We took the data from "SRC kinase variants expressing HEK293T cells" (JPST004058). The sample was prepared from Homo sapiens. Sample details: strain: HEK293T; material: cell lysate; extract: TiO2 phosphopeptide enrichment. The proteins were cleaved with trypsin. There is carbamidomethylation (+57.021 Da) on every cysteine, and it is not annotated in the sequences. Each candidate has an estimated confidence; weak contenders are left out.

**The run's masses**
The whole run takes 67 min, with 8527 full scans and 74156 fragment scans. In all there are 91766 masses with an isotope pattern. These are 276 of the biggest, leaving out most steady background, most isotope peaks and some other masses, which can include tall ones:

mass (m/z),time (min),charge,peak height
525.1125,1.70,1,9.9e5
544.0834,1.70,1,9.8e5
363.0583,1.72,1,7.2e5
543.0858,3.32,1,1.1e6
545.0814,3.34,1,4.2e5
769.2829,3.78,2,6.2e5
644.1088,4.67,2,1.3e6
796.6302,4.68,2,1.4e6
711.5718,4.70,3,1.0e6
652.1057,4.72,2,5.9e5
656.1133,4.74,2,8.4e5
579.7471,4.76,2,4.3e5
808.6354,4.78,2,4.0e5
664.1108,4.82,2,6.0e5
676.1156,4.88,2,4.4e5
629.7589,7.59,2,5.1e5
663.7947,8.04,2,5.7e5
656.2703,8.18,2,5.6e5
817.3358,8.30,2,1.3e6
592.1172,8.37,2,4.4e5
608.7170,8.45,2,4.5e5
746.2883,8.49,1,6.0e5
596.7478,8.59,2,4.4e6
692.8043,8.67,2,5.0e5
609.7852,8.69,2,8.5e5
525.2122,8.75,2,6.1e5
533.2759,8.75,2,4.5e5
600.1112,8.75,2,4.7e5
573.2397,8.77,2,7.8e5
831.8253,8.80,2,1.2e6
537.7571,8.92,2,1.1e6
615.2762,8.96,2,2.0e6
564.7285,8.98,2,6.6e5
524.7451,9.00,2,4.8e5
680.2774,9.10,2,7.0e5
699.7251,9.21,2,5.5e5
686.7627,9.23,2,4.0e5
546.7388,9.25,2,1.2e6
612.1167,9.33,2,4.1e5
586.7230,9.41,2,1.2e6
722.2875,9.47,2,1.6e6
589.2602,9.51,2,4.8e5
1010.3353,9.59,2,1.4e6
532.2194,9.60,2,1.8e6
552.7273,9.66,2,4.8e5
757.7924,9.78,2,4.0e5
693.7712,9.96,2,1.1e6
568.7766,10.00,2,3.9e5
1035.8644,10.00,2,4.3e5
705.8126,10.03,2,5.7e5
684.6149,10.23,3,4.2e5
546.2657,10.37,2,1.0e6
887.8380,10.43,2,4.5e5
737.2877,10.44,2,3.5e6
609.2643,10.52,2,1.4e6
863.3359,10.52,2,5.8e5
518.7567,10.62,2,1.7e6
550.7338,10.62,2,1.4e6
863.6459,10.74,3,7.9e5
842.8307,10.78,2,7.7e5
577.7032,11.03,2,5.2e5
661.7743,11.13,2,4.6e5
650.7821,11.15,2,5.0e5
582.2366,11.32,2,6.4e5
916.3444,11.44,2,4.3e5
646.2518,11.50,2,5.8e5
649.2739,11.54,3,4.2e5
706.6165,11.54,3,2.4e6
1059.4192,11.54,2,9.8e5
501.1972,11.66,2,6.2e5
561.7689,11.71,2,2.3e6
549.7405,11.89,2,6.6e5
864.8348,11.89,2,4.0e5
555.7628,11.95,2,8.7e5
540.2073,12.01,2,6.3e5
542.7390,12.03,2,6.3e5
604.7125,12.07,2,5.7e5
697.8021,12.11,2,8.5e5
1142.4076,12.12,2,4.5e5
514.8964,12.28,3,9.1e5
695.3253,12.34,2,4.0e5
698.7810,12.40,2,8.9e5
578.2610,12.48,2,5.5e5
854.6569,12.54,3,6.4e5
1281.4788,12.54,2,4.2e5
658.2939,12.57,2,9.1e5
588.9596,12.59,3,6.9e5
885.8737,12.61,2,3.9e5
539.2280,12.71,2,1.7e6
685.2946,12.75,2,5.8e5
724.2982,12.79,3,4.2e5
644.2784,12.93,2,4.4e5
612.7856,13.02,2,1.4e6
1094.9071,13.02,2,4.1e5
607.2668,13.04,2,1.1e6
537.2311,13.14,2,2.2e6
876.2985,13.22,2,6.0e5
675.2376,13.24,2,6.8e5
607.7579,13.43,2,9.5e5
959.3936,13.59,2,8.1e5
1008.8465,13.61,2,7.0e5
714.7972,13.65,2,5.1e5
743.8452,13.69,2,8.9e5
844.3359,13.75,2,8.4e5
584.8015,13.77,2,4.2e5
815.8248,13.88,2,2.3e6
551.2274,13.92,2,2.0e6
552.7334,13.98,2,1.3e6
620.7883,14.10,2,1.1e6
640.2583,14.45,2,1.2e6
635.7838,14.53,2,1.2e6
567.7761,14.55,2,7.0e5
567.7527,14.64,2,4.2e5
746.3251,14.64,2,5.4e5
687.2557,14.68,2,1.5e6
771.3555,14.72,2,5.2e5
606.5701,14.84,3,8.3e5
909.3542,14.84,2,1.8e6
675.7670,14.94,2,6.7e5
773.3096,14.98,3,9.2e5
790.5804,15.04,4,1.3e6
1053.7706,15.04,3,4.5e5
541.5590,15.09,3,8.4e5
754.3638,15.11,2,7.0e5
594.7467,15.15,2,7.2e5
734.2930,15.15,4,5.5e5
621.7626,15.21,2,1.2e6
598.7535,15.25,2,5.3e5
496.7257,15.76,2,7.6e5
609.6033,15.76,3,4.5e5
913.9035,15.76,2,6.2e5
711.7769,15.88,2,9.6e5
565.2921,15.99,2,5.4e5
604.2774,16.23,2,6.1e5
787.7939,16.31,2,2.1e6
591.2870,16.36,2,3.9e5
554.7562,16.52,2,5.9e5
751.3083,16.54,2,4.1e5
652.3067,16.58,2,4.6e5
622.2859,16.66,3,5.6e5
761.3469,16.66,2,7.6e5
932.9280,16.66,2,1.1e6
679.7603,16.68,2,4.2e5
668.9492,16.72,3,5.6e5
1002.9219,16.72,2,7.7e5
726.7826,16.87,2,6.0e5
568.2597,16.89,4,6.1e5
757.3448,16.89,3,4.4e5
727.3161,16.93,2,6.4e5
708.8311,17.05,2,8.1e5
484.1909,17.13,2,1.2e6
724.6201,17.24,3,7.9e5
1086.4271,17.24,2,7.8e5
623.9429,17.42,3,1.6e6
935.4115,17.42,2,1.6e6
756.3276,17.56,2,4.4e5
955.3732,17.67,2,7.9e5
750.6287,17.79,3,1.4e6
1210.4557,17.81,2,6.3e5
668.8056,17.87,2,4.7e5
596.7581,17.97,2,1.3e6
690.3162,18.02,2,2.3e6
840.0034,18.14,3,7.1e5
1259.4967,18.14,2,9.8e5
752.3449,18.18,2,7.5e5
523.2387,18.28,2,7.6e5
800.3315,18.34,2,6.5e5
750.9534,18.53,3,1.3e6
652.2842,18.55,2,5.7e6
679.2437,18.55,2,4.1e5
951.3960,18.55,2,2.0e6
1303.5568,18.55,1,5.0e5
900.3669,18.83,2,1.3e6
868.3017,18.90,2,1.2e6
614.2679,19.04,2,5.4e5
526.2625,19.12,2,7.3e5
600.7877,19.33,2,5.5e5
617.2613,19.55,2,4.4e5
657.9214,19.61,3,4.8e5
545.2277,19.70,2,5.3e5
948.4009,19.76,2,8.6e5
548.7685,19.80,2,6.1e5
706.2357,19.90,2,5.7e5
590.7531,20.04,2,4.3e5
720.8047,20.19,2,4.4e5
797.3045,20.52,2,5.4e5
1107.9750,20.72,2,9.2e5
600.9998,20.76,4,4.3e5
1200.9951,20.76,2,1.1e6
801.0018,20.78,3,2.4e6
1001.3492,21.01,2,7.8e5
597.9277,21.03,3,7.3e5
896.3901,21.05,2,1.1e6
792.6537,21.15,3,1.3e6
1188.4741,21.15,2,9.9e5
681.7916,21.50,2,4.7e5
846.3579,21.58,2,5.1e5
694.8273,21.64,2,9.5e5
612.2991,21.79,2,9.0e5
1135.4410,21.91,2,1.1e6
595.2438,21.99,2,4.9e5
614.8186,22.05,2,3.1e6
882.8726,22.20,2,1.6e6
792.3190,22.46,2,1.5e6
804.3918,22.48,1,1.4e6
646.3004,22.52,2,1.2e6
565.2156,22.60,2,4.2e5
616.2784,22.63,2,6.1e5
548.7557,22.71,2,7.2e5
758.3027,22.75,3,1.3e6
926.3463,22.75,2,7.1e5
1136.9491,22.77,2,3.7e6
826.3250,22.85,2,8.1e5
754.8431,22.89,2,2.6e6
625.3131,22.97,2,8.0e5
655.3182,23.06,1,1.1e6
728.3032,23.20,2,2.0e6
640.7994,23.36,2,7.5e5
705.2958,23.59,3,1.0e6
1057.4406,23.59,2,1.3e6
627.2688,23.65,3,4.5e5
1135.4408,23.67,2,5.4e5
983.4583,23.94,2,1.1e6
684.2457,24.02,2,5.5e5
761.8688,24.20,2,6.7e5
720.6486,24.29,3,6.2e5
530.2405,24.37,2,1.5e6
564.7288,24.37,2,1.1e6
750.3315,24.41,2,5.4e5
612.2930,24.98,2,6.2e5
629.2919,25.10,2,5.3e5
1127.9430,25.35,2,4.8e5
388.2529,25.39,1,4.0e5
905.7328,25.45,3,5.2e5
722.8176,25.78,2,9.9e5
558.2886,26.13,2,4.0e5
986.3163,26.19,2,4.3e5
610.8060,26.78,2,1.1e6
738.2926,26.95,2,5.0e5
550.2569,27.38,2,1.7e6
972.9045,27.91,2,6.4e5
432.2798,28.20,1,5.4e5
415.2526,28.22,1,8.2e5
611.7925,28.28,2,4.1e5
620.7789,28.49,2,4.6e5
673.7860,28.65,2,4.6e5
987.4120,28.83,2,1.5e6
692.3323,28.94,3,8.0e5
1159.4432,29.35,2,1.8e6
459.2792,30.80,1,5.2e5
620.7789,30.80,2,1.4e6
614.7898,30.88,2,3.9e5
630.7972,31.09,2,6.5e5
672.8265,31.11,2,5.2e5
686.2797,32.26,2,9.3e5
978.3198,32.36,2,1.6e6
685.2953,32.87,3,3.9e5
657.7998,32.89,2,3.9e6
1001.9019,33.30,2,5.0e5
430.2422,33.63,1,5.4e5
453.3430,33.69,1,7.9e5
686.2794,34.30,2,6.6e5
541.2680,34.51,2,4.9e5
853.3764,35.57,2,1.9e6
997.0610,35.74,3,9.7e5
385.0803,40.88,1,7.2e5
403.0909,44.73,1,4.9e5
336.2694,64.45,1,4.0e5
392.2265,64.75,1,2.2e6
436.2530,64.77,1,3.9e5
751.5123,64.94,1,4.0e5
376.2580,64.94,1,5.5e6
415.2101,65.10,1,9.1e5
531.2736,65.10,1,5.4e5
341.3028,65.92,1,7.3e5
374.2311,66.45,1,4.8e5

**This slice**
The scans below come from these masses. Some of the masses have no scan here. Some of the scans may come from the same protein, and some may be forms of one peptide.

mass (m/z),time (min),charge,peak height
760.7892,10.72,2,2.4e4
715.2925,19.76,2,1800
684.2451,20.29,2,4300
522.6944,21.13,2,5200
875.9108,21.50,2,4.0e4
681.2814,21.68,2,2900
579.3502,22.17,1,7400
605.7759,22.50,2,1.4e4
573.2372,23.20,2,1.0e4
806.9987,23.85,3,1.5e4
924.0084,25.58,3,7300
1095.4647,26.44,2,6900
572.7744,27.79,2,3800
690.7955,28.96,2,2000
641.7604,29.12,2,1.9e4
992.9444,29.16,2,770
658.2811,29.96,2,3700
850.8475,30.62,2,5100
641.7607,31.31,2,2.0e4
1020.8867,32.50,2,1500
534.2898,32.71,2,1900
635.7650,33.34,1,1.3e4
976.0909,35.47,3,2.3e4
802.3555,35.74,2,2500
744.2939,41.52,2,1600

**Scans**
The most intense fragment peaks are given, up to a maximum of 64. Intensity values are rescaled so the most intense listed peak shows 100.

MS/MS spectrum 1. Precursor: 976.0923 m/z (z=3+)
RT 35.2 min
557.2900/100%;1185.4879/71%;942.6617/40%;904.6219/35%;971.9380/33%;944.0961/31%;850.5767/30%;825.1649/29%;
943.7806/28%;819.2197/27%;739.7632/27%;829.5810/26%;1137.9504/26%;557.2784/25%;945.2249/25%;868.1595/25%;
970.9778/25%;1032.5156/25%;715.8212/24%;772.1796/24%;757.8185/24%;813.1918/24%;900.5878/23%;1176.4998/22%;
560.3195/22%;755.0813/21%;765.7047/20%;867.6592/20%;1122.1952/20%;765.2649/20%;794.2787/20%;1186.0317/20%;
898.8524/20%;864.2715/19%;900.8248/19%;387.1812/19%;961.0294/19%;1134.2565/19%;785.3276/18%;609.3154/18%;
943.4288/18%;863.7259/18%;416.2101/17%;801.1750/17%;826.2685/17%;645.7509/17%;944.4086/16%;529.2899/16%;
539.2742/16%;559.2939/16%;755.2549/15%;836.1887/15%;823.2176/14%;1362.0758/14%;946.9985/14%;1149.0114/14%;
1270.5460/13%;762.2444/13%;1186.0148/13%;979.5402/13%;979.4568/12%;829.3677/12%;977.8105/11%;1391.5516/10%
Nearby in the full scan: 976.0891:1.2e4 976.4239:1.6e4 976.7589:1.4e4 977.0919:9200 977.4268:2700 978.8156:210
Matched peaks: 557.2900 -> b6, 1185.4879 -> y20++, 1176.4998 -> y20-H2O++, 387.1812 -> b4, 943.4288 -> prec-H3PO4+++, 539.2742 -> b6-H2O, 1362.0758 -> b24++, 1270.5460 -> y22++
Suggested sequence: TGDLGIPPNPEDRS(ph)PS(ph)PEPIYNSEGK 0.20 or TGDLGIPPNPEDRSPS(ph)PEPIY(ph)NSEGK 0.15 or TGDLGIPPNPEDRS(ph)PSPEPIY(ph)NSEGK 0.10 or TGDLGIPPNPEDRSPS(ph)PEPIYNS(ph)EGK 0.05

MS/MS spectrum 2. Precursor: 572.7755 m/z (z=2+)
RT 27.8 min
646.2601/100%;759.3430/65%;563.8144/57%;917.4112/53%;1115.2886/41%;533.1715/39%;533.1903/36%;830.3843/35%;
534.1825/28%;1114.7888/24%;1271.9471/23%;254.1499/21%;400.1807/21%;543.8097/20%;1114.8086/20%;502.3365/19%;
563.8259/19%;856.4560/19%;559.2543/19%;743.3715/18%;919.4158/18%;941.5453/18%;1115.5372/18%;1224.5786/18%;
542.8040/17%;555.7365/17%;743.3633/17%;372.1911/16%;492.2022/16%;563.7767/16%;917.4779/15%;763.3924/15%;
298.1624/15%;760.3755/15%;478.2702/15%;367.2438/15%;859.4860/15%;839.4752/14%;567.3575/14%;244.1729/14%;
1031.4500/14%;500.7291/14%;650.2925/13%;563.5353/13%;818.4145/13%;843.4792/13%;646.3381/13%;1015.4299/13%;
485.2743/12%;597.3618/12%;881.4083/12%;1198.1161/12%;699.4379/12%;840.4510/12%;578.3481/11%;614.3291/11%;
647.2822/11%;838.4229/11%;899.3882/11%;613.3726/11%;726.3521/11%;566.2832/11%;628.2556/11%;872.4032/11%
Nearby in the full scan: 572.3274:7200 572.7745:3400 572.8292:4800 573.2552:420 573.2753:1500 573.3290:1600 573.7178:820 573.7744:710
Matched peaks: 646.2601 -> y4, 759.3430 -> y5, 917.4112 -> y7, 533.1715 -> y3, 830.3843 -> y6, 563.7767 -> prec-H2O++, 1031.4500 -> y8, 899.3882 -> y7-H2O, 628.2556 -> y4-H2O
Suggested sequence: LNSAIIY(ph)DR 0.99

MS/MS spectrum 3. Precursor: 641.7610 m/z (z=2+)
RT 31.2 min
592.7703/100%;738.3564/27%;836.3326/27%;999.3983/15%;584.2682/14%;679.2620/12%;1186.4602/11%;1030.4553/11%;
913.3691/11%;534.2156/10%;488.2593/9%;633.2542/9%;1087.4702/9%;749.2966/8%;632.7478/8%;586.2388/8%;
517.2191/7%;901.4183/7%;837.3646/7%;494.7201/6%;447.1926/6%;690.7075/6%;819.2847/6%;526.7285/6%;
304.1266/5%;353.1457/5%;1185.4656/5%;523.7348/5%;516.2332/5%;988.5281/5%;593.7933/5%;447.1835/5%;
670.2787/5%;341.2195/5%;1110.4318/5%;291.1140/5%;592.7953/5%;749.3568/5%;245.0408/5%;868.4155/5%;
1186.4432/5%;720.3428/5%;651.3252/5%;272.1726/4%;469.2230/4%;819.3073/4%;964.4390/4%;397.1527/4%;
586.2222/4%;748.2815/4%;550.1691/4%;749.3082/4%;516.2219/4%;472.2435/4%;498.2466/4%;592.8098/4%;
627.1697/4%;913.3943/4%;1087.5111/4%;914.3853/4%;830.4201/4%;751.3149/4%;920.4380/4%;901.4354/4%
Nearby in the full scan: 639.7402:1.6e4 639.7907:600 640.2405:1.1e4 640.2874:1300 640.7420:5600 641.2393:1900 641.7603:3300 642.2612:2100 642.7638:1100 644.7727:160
Matched peaks: 592.7703 -> prec-H3PO4++, 738.3564 -> y6-H3PO4, 836.3326 -> y6, 999.3983 -> y7, 679.2620 -> b6-H2O, 1030.4553 -> y8-H3PO4, 913.3691 -> b8-H3PO4, 534.2156 -> b5, 488.2593 -> y4-H3PO4, 633.2542 -> prec-NH3++, 1087.4702 -> y9-H3PO4, 749.2966 -> y5, 632.7478 -> prec-H2O++, 586.2388 -> y4, 901.4183 -> y7-H3PO4, 1185.4656 -> y9, 447.1835 -> b4, 1110.4318 -> y8-H2O, 651.3252 -> y5-H3PO4, 272.1726 -> y2, 819.3073 -> y6-NH3
Suggested sequence: PGEYSYFS(ph)PR 0.99

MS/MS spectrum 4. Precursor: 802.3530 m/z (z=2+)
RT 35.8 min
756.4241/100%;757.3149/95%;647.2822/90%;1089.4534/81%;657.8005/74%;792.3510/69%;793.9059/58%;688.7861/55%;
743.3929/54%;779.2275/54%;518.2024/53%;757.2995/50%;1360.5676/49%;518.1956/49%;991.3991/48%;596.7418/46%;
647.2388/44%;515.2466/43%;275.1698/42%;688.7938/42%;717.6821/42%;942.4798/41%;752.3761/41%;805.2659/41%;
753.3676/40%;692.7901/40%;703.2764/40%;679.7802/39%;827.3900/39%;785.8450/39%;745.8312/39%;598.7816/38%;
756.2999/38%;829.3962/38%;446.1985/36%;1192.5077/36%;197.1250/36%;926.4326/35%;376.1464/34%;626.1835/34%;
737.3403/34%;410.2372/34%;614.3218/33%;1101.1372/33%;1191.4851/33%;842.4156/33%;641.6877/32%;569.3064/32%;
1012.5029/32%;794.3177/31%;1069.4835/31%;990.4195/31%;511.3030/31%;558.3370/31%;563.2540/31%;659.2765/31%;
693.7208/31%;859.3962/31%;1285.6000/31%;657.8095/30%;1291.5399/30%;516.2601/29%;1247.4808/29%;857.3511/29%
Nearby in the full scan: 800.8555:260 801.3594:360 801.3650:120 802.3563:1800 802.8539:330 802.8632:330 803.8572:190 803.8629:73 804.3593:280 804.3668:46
Matched peaks: 1089.4534 -> y8, 518.2024 -> y3, 647.2388 -> y4, 275.1698 -> y2, 688.7938 -> y10++, 753.3676 -> prec-H3PO4++, 679.7802 -> y10-H2O++, 614.3218 -> b6, 857.3511 -> y6-H2O
Suggested sequence: GAVWTVDEVEY(ph)QK 0.90

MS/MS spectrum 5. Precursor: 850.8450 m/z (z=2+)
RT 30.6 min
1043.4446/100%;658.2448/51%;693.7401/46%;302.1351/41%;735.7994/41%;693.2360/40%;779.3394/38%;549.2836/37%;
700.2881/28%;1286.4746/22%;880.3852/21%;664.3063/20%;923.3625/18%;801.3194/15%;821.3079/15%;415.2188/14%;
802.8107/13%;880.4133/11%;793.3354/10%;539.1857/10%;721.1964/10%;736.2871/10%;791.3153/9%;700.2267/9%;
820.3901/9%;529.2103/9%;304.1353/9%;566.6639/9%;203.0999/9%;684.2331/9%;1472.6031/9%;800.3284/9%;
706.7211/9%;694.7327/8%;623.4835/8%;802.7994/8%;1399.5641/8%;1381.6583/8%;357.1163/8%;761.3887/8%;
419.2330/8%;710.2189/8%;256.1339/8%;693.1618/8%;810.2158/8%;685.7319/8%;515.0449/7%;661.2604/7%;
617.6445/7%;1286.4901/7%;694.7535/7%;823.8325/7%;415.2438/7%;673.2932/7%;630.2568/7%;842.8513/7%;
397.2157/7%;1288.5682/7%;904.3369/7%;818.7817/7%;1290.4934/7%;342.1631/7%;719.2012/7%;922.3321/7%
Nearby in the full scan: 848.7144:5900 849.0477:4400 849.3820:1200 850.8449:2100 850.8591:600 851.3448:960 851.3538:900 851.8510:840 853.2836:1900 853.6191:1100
Matched peaks: 1043.4446 -> y9, 658.2448 -> b5, 302.1351 -> b3, 735.7994 -> y12++, 779.3394 -> y7, 549.2836 -> y5, 700.2881 -> y11++, 1286.4746 -> y10, 880.3852 -> y8, 664.3063 -> y6, 821.3079 -> b6, 415.2188 -> b4, 791.3153 -> y13-H2O++, 304.1353 -> int(TAM), 203.0999 -> a2, 800.3284 -> y13++, 1399.5641 -> y11, 630.2568 -> a5, 397.2157 -> b4-H2O, 904.3369 -> b7-H2O
Suggested sequence: TEALY(ph)YTDDTAMAR 0.99

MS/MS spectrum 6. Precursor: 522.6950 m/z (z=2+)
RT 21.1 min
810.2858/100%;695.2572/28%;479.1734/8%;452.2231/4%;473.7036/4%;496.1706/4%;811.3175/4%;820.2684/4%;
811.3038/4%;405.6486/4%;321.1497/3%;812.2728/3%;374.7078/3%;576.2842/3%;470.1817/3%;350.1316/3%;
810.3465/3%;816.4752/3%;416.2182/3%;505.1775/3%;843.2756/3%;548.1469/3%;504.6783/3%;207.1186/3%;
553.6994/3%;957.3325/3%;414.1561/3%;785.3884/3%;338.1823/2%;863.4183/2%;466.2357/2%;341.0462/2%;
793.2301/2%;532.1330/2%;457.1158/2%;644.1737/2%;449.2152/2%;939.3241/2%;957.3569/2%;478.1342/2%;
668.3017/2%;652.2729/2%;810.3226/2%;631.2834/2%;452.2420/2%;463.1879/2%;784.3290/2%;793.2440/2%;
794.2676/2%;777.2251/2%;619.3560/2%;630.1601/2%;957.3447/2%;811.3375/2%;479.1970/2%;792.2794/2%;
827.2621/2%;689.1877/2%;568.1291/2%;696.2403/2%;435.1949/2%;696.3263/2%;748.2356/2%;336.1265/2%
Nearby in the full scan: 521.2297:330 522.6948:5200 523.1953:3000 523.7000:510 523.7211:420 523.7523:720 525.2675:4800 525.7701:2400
Matched peaks: 810.2858 -> y5, 695.2572 -> y4, 479.1734 -> y6++, 452.2231 -> y3, 473.7036 -> prec-H3PO4++, 405.6486 -> y5++, 321.1497 -> y2-NH3, 470.1817 -> y6-H2O++, 350.1316 -> b3, 338.1823 -> y2, 939.3241 -> y6-H2O, 793.2440 -> y5-NH3, 957.3447 -> y6, 792.2794 -> y5-H2O, 689.1877 -> b5-H2O, 435.1949 -> y3-NH3
Suggested sequence: SFDY(ph)NYR 0.99

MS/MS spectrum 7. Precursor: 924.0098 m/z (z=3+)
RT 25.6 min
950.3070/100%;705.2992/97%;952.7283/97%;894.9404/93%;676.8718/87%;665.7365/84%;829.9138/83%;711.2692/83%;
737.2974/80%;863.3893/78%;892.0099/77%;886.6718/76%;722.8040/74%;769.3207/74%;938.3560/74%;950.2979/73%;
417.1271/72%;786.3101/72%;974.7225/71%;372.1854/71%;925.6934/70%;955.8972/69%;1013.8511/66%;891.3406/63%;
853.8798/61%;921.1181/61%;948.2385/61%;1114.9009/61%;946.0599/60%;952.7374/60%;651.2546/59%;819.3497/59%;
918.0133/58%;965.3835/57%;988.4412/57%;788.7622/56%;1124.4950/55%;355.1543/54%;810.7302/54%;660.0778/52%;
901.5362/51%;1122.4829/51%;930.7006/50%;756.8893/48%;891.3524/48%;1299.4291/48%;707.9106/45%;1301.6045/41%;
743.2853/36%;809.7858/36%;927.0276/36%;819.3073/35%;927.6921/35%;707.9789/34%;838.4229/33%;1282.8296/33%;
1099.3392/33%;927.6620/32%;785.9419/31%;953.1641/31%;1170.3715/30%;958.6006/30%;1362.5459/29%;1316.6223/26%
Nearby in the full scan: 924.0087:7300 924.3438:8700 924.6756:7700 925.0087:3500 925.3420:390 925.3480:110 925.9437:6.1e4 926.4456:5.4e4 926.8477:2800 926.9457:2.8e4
Matched peaks: 417.1271 -> b4, 918.0133 -> prec-H2O+++, 965.3835 -> y16++, 891.3524 -> prec-H3PO4+++, 1299.4291 -> b11, 743.2853 -> b7-H3PO4, 1099.3392 -> b9, 1170.3715 -> b10
Suggested sequence: DGDEKT(ph)DEEAEGPY(ph)SDNEMLTHK 0.35 or DGDEKT(ph)DEEAEGPYS(ph)DNEMLTHK 0.15 or DGDEKT(ph)DEEAEGPYSDNEMLT(ph)HK 0.10

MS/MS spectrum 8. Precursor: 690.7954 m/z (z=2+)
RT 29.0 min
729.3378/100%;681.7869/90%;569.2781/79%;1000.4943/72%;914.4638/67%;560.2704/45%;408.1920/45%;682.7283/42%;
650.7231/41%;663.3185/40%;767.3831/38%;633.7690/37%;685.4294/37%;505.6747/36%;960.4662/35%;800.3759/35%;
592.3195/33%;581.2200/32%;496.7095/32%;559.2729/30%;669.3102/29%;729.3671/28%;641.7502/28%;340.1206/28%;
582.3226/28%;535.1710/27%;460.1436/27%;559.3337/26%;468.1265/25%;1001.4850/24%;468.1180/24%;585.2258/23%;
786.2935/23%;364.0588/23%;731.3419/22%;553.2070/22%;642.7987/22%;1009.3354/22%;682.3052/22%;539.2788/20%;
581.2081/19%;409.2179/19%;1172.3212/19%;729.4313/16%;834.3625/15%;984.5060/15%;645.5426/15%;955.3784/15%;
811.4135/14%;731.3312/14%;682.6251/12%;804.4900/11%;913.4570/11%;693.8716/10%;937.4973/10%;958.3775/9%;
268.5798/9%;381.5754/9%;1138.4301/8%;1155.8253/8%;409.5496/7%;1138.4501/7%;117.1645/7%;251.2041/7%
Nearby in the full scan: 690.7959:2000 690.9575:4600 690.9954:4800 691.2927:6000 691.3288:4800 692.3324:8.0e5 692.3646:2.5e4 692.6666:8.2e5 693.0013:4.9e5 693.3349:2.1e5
Matched peaks: 729.3378 -> y5, 681.7869 -> prec-H2O++, 569.2781 -> y9++, 1000.4943 -> y8, 560.2704 -> y9-H2O++, 800.3759 -> y6, 468.1265 -> b3, 581.2081 -> b4, 409.2179 -> int(HSLA), 913.4570 -> y7
Suggested sequence: Y(ph)HSLAPMYYR 0.99

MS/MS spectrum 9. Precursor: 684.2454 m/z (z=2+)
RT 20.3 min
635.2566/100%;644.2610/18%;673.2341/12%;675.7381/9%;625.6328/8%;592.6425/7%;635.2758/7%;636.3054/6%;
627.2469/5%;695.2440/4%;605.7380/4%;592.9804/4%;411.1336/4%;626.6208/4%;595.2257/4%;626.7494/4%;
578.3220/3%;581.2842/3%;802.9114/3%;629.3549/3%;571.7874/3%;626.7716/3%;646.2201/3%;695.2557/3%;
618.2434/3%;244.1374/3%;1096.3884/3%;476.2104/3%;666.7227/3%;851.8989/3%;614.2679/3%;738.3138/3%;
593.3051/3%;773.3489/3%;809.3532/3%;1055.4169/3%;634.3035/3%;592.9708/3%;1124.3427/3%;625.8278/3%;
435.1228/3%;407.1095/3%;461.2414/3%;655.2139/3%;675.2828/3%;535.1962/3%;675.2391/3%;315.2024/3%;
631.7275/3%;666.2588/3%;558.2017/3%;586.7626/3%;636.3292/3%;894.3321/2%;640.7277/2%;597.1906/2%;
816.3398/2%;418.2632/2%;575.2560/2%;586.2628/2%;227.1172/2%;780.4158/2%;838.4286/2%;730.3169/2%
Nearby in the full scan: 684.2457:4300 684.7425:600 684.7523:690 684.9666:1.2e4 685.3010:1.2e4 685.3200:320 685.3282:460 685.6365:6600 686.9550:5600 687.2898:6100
Relative to scan 6, this peptide measures about 323.10 Da heavier. The peaks in common include scan 6's y4. Moved by the same mass, divided by the ion's charge: that scan's b3 to 673.2341 (b5 here), y6++ to 640.7277 (y8++ here).
Matched peaks: 635.2566 -> prec-H3PO4++, 673.2341 -> b5, 675.7381 -> prec-NH3++, 411.1336 -> b3, 695.2557 -> y4, 244.1374 -> b2, 738.3138 -> b6-H3PO4, 1124.3427 -> y7, 655.2139 -> b5-H2O, 675.2391 -> prec-H2O++, 631.7275 -> y8-H2O++, 558.2017 -> b4, 640.7277 -> y8++, 597.1906 -> b8++, 575.2560 -> b5-H3PO4, 227.1172 -> b2-NH3
Suggested sequence: SRS(ph)FDYNY(ph)R 0.65 or SRS(ph)FDY(ph)NYR 0.35

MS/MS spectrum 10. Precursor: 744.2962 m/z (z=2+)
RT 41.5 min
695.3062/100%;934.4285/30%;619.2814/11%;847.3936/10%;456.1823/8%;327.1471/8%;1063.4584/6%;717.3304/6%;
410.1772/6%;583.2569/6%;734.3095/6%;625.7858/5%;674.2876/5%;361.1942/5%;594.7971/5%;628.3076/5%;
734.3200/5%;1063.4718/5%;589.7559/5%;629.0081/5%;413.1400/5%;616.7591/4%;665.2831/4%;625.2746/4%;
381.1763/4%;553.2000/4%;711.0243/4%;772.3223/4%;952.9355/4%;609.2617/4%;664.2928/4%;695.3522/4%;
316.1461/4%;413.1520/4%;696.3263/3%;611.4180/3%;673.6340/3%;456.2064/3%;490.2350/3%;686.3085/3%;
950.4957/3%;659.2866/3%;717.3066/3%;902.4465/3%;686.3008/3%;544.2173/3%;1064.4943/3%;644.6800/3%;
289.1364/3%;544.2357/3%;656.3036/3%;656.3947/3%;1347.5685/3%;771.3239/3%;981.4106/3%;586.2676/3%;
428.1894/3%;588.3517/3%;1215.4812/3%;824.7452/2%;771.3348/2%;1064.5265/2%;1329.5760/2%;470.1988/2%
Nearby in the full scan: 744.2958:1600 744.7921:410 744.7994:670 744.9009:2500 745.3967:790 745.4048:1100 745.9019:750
Matched peaks: 695.3062 -> prec-H3PO4++, 934.4285 -> y7, 619.2814 -> y4, 847.3936 -> y6, 456.1823 -> b4-H3PO4, 327.1471 -> b3-H3PO4, 734.3095 -> y5, 361.1942 -> y2, 1063.4718 -> y8, 616.7591 -> y9-NH3++, 625.2746 -> y9++, 490.2350 -> y3, 656.3036 -> b6-H3PO4, 1215.4812 -> b10-H3PO4, 771.3348 -> b7-H3PO4
Suggested sequence: AS(ph)WESLDEEWR 0.99

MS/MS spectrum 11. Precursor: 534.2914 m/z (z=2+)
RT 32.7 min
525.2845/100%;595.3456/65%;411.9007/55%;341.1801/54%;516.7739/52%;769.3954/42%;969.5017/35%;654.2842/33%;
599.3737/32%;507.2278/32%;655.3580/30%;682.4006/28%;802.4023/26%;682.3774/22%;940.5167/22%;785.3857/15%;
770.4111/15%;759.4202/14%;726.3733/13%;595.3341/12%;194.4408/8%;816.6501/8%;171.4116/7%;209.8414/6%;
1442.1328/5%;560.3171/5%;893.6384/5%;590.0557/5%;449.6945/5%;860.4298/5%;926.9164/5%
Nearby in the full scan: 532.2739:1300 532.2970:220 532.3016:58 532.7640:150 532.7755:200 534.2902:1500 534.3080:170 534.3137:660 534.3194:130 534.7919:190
Matched peaks: 525.2845 -> prec-H2O++, 595.3456 -> y5, 769.3954 -> y7, 802.4023 -> b8-H2O, 682.3774 -> y6
Suggested sequence: QGLSSSIFTK 0.90

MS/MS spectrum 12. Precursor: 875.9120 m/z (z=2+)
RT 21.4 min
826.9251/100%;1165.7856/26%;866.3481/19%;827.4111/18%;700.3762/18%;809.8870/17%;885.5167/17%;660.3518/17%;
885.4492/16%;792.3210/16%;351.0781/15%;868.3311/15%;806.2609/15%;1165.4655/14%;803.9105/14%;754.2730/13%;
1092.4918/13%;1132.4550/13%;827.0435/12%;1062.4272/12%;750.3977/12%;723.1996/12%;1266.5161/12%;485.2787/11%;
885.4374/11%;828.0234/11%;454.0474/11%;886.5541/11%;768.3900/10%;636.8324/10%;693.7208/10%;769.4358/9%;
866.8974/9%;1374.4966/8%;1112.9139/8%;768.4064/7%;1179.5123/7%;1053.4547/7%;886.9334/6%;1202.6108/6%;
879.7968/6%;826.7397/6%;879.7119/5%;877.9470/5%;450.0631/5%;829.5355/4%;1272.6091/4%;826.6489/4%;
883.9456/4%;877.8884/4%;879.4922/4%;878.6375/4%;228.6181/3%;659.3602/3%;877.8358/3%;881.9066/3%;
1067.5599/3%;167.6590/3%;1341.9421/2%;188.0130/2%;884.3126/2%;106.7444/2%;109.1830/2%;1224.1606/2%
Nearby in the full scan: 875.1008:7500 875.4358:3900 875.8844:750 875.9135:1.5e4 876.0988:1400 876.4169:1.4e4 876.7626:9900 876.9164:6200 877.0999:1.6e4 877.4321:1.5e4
Matched peaks: 826.9251 -> prec-H3PO4++, 1092.4918 -> b9, 1266.5161 -> b11, 485.2787 -> y5, 885.4374 -> y9, 866.8974 -> prec-H2O++, 768.4064 -> b7-H3PO4, 1179.5123 -> b10, 659.3602 -> y7, 1067.5599 -> y11-H3PO4
Suggested sequence: RVTNDIS(ph)PESSPGVGR 0.90

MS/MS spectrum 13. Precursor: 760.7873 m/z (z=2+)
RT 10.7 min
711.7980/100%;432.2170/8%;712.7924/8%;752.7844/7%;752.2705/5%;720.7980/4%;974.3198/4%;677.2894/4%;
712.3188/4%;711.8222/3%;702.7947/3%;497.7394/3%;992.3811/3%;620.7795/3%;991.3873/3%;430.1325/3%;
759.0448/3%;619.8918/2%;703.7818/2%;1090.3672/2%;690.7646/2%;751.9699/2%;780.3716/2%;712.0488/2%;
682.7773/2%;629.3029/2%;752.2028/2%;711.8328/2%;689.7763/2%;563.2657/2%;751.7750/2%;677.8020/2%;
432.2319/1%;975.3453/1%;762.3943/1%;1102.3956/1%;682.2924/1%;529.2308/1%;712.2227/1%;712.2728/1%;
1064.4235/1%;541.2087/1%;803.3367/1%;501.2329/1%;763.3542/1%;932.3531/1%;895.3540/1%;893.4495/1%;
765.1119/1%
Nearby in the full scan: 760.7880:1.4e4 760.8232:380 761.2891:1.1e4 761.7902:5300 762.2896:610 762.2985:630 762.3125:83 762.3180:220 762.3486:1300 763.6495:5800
Matched peaks: none
Suggested sequence: unknown

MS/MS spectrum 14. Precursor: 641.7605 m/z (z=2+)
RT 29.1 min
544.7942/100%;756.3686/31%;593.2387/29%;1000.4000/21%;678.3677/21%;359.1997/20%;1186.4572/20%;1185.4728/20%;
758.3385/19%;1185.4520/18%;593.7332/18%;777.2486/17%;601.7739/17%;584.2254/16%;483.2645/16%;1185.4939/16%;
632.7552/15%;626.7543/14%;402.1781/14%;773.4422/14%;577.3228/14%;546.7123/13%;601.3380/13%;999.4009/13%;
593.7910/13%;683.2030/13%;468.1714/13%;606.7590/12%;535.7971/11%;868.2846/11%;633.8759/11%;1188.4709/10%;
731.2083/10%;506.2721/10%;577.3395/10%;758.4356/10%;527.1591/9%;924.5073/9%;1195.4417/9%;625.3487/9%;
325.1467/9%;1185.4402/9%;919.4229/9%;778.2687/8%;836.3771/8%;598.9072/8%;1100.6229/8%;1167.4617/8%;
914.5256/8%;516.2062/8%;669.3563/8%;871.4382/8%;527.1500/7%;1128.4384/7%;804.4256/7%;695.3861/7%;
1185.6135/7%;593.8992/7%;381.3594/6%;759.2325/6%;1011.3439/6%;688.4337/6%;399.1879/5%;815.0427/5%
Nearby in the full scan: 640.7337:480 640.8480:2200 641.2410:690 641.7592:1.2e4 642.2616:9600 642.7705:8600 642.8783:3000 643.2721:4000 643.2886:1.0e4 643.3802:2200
Matched peaks: 756.3686 -> y6, 593.2387 -> y9++, 359.1997 -> y3, 1185.4520 -> y9, 777.2486 -> b6, 584.2254 -> y9-H2O++, 632.7552 -> prec-H2O++, 999.4009 -> y7, 506.2721 -> y4, 1167.4617 -> y9-H2O, 527.1500 -> b4, 1128.4384 -> y8, 759.2325 -> b6-H2O, 1011.3439 -> b8
Suggested sequence: PGEY(ph)SYFSPR 0.98

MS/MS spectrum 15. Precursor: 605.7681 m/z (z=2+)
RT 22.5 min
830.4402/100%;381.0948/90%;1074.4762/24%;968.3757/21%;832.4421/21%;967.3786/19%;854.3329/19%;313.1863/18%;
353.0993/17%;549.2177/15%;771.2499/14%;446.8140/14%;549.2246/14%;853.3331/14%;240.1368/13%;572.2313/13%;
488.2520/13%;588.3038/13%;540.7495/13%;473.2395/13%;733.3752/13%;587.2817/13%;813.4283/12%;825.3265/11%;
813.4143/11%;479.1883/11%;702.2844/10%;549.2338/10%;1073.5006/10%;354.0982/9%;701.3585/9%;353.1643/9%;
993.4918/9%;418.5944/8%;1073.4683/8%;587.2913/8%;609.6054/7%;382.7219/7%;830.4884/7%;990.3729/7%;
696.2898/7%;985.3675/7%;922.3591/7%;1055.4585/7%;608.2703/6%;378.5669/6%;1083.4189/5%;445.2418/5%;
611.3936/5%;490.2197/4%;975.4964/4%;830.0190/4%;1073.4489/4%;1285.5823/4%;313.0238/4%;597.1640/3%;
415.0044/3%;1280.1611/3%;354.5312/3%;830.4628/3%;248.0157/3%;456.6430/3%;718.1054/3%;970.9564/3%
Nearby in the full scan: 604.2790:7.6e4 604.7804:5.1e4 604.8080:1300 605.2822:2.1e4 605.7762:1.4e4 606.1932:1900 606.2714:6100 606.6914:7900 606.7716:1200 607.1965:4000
Matched peaks: 830.4402 -> y7, 381.0948 -> b2, 968.3757 -> b7 isotope, 967.3786 -> b7, 353.0993 -> a2, 853.3331 -> b6, 473.2395 -> int(PVFE), 733.3752 -> y6, 587.2817 -> int(PVFEN), 825.3265 -> a6, 813.4143 -> y7-NH3, 1073.4683 -> y8, 1055.4585 -> y8-H2O
Suggested sequence: HY(ph)PVFENPK 0.99

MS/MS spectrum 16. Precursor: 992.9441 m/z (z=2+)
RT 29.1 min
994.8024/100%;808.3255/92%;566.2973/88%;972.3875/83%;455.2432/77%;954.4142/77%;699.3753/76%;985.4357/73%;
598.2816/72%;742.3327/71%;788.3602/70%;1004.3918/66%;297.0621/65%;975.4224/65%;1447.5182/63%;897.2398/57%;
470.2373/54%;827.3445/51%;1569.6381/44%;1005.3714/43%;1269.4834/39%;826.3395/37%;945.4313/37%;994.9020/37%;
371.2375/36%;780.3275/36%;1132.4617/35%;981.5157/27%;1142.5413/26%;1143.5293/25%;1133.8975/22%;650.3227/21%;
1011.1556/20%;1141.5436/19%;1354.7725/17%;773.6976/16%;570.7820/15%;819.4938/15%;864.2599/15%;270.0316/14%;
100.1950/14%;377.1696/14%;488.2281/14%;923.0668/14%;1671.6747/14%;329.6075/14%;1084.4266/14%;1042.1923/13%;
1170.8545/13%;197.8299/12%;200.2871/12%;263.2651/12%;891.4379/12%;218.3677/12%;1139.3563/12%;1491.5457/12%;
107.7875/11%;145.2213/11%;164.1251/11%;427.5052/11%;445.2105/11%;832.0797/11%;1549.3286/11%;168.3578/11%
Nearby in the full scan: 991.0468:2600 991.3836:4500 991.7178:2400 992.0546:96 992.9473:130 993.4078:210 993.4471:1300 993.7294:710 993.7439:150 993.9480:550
Matched peaks: 699.3753 -> y6, 1004.3918 -> b8, 1569.6381 -> y13-NH3, 1269.4834 -> b11-NH3, 826.3395 -> b7-H2O, 981.5157 -> y9, 1142.5413 -> y10 isotope, 1141.5436 -> y10
Suggested sequence: GEVITTY(ph)CPANNEPIAR 0.50 or GEVIT(ph)TYCPANNEPIAR 0.10

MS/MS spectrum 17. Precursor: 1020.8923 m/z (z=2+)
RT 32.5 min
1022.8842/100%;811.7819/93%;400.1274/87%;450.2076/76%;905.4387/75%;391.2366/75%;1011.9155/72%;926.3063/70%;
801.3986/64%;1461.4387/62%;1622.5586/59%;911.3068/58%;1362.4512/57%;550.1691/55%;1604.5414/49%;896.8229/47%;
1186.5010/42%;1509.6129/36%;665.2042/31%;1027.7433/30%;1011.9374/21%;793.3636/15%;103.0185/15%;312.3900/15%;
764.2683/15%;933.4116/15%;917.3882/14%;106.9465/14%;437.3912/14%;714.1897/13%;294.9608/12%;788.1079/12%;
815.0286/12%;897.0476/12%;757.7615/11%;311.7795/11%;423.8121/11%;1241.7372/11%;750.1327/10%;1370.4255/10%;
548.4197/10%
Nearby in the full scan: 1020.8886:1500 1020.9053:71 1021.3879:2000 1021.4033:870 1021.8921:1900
Matched peaks: 811.7819 -> y11++, 1622.5586 -> y11, 550.1691 -> y3, 1604.5414 -> y11-H2O, 896.8229 -> y13++, 665.2042 -> y4, 764.2683 -> y5
Suggested sequence: FTAVEDQYYCVDCY(ph)K 0.90

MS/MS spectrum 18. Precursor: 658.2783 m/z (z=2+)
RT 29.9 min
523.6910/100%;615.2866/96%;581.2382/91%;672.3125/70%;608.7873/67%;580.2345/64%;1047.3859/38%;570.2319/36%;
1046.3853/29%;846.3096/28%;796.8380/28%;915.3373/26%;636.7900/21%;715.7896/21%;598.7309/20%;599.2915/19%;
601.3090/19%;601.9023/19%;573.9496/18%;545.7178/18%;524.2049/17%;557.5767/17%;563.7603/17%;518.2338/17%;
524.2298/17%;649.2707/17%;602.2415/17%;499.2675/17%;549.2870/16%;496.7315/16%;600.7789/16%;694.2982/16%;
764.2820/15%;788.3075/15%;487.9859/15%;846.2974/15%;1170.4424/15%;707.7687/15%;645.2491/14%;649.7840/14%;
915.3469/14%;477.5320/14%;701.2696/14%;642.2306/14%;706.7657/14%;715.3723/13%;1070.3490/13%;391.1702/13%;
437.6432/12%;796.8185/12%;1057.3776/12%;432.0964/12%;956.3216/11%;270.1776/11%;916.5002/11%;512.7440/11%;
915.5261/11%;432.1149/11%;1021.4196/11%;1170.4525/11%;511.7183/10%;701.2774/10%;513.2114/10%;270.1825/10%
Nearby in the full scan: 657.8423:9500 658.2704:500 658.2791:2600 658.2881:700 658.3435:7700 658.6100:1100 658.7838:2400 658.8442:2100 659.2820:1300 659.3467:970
Matched peaks: 523.6910 -> y9++, 615.2866 -> y6, 672.3125 -> y7, 580.2345 -> y10++, 1047.3859 -> y9 isotope, 1046.3853 -> y9, 518.2338 -> y5, 649.2707 -> prec-H2O++, 915.3469 -> y8, 701.2696 -> b6, 432.0964 -> int(MY(ph)G), 270.1825 -> b3
Suggested sequence: GVLMY(ph)GPPGCGK 0.90

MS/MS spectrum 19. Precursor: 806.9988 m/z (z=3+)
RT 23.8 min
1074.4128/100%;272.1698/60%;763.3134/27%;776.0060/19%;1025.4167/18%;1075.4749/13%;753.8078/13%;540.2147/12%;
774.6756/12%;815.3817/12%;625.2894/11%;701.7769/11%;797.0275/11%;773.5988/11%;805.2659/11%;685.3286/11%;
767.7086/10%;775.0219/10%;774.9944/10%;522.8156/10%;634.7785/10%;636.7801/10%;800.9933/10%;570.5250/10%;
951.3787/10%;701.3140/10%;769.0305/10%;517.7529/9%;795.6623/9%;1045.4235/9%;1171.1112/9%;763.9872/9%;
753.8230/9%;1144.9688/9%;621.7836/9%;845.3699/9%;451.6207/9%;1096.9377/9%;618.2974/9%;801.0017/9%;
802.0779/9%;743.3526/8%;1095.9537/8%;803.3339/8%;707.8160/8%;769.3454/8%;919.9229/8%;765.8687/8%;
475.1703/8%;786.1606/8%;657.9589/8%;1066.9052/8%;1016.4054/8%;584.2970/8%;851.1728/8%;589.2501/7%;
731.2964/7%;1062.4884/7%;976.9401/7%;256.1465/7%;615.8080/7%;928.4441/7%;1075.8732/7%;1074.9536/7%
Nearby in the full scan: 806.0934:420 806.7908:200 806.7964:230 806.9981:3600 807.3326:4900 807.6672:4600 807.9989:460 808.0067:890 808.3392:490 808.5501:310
Matched peaks: 1074.4128 -> b18++, 272.1698 -> y2, 763.3134 -> y19+++, 1025.4167 -> b18-H3PO4++, 753.8078 -> b13-H3PO4++, 540.2147 -> y9++, 815.3817 -> y7, 800.9933 -> prec-H2O+++, 701.3140 -> y6-NH3, 1045.4235 -> y17++, 621.7836 -> b11-H3PO4++, 1095.9537 -> y18++, 803.3339 -> b7, 475.1703 -> int(SEEE)
Suggested sequence: MPTQSEEEKLS(ph)PS(ph)PTTEDPR 0.80 or MPTQS(ph)EEEKLSPS(ph)PTTEDPR 0.05

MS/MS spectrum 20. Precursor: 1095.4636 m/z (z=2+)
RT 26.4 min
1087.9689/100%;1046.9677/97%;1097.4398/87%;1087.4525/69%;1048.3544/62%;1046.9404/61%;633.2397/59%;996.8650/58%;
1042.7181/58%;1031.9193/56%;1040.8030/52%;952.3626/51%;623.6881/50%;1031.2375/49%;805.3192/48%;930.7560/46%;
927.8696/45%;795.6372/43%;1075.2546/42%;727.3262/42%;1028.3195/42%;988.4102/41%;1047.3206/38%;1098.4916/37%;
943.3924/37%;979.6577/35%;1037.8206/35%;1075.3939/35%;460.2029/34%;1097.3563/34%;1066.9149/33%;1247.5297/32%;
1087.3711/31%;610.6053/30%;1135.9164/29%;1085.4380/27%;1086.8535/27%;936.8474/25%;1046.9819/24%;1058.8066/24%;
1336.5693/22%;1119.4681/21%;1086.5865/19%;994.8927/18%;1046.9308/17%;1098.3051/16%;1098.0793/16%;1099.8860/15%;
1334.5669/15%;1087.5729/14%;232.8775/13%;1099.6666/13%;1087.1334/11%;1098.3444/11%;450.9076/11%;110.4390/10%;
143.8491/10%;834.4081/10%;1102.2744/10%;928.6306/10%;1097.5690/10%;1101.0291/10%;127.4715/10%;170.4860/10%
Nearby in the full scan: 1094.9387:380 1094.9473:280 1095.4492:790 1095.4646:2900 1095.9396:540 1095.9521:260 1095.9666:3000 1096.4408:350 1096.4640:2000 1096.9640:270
Matched peaks: 727.3262 -> b7, 943.3924 -> b9, 1247.5297 -> y10, 1119.4681 -> y9, 1334.5669 -> y11
Suggested sequence: KGPDEAEESQY(ph)DSGIESLR 0.60

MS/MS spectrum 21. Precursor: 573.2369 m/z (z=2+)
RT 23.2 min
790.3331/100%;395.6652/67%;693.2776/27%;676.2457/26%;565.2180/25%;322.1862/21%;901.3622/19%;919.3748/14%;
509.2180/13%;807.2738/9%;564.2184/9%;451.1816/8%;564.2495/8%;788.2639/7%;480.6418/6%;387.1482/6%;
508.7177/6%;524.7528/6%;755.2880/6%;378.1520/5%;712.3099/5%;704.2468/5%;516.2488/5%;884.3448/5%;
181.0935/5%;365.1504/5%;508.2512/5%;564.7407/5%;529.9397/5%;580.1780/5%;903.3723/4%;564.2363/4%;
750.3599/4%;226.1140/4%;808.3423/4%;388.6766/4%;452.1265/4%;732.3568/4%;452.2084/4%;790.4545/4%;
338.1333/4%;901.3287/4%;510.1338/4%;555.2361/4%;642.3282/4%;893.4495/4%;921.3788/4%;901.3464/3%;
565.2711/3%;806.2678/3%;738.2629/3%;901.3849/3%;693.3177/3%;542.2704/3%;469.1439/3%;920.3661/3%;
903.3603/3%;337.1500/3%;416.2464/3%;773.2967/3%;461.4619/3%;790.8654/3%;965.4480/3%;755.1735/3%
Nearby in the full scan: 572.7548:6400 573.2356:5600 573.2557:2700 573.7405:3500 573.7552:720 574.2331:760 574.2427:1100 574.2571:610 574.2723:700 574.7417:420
Matched peaks: 790.3331 -> y5, 395.6652 -> y5++, 693.2776 -> y4, 676.2457 -> y4-NH3, 565.2180 -> y3, 322.1862 -> y2, 901.3622 -> y6-H2O, 919.3748 -> y6, 451.1816 -> y6-H2O++, 508.7177 -> y7++, 564.7407 -> prec-H2O++ isotope, 564.2363 -> prec-H2O++, 338.1333 -> b3-H2O, 773.2967 -> y5-NH3
Suggested sequence: EPEPQY(ph)FR 0.99

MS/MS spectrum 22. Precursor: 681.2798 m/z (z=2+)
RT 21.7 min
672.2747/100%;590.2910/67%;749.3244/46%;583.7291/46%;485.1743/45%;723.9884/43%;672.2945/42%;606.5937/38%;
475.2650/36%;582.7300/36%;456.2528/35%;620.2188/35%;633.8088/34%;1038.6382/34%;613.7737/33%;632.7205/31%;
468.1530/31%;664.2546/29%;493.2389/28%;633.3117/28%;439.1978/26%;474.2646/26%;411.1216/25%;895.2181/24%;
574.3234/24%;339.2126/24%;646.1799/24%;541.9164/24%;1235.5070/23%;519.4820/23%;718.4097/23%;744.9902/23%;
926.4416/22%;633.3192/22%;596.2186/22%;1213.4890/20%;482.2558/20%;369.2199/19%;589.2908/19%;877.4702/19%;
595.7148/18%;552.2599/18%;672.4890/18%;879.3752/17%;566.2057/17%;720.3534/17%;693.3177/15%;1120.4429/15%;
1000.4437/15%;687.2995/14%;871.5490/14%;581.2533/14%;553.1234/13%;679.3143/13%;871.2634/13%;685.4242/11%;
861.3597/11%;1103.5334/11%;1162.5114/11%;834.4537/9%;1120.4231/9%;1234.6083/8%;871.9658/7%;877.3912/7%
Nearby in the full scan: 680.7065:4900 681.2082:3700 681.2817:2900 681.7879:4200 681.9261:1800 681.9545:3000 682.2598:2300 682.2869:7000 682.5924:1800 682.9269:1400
Matched peaks: 672.2747 -> prec-H2O++, 749.3244 -> y6, 485.1743 -> b3, 456.2528 -> y4-H2O, 468.1530 -> b3-NH3, 439.1978 -> y7++, 474.2646 -> y4, 596.2186 -> b4-NH3, 589.2908 -> y5, 871.2634 -> b6-NH3, 1120.4231 -> y8, 877.3912 -> y7
Suggested sequence: QLY(ph)QCDAIDR 0.99

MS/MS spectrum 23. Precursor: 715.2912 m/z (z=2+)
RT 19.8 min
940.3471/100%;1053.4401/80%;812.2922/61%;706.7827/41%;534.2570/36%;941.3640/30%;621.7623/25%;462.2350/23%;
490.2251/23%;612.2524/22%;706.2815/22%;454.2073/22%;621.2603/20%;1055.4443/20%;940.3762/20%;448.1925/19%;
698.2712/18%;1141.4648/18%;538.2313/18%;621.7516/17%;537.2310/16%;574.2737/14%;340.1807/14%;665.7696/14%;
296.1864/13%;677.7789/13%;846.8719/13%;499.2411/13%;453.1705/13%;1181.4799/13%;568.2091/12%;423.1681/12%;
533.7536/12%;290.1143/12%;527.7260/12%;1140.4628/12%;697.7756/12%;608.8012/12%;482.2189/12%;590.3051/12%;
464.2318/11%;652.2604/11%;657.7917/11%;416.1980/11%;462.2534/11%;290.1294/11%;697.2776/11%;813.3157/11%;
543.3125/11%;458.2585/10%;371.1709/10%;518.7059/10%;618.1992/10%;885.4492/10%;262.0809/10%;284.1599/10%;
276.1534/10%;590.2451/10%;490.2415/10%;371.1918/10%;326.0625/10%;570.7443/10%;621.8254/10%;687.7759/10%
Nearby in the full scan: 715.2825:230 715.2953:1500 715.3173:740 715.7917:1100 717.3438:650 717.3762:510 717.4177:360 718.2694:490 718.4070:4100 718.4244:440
Matched peaks: 940.3471 -> y7, 1053.4401 -> y8, 812.2922 -> y6, 706.7827 -> prec-NH3++, 621.7623 -> y10++ isotope, 462.2350 -> a5, 490.2251 -> b5, 612.2524 -> y10-H2O++, 706.2815 -> prec-H2O++, 621.2603 -> y10++, 537.2310 -> y4, 677.7789 -> y11-H2O++, 290.1143 -> b3, 1140.4628 -> y9, 652.2604 -> y5, 518.7059 -> y8-NH3++, 276.1534 -> y2, 570.7443 -> y9++
Suggested sequence: GMTSLQCDCTEK 0.99

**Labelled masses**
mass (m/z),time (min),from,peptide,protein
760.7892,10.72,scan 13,unknown,-
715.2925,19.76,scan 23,GMTSLQCDCTEK,DCUN1D5
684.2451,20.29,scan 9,SRS(ph)FDYNY(ph)R (site uncertain),SRSF10
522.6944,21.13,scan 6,SFDY(ph)NYR,SRSF10
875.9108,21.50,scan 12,RVTNDIS(ph)PESSPGVGR,PCM1
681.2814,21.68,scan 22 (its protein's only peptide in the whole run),QLY(ph)QCDAIDR,DHX40 (rests on one peptide)
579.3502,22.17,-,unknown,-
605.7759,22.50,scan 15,HY(ph)PVFENPK,ADAR
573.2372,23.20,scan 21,EPEPQY(ph)FR,KMT2D
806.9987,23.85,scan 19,MPTQSEEEKLS(ph)PS(ph)PTTEDPR (site uncertain),MTA3
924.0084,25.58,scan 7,DGDEKT(ph)DEEAEGPY(ph)SDNEMLTHK (only a guess),"REEP3, if the peptide is right"
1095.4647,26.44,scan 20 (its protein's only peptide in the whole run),KGPDEAEESQY(ph)DSGIESLR (uncertain),"NFKBIE, if the peptide is right (rests on one peptide)"
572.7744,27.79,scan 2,LNSAIIY(ph)DR,RRM1
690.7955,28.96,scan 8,Y(ph)HSLAPMYYR,RAB5C (or a close relative)
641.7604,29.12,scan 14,PGEY(ph)SYFSPR,NCAPH
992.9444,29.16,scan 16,GEVITTY(ph)CPANNEPIAR (only a guess),"ALDH7A1, if the peptide is right"
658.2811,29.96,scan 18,GVLMY(ph)GPPGCGK,PSMC4
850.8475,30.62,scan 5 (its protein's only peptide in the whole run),TEALY(ph)YTDDTAMAR,ADPRS (rests on one peptide)
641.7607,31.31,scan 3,PGEYSYFS(ph)PR,NCAPH
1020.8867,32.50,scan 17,FTAVEDQYYCVDCY(ph)K,FHL1
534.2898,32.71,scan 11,QGLSSSIFTK,ALDH7A1
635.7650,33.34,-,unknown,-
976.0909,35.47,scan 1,TGDLGIPPNPEDRS(ph)PS(ph)PEPIYNSEGK (only a guess),"SF1, if the peptide is right"
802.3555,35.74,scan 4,GAVWTVDEVEY(ph)QK,FOXP2
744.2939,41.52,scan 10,AS(ph)WESLDEEWR,CDC42EP1

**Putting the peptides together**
- Scans 6 and 9: 2 peptides of Serine/arginine-rich splicing factor 10 (SRSF10, O75494). These scans cover residues 131-139 of its 262 residues.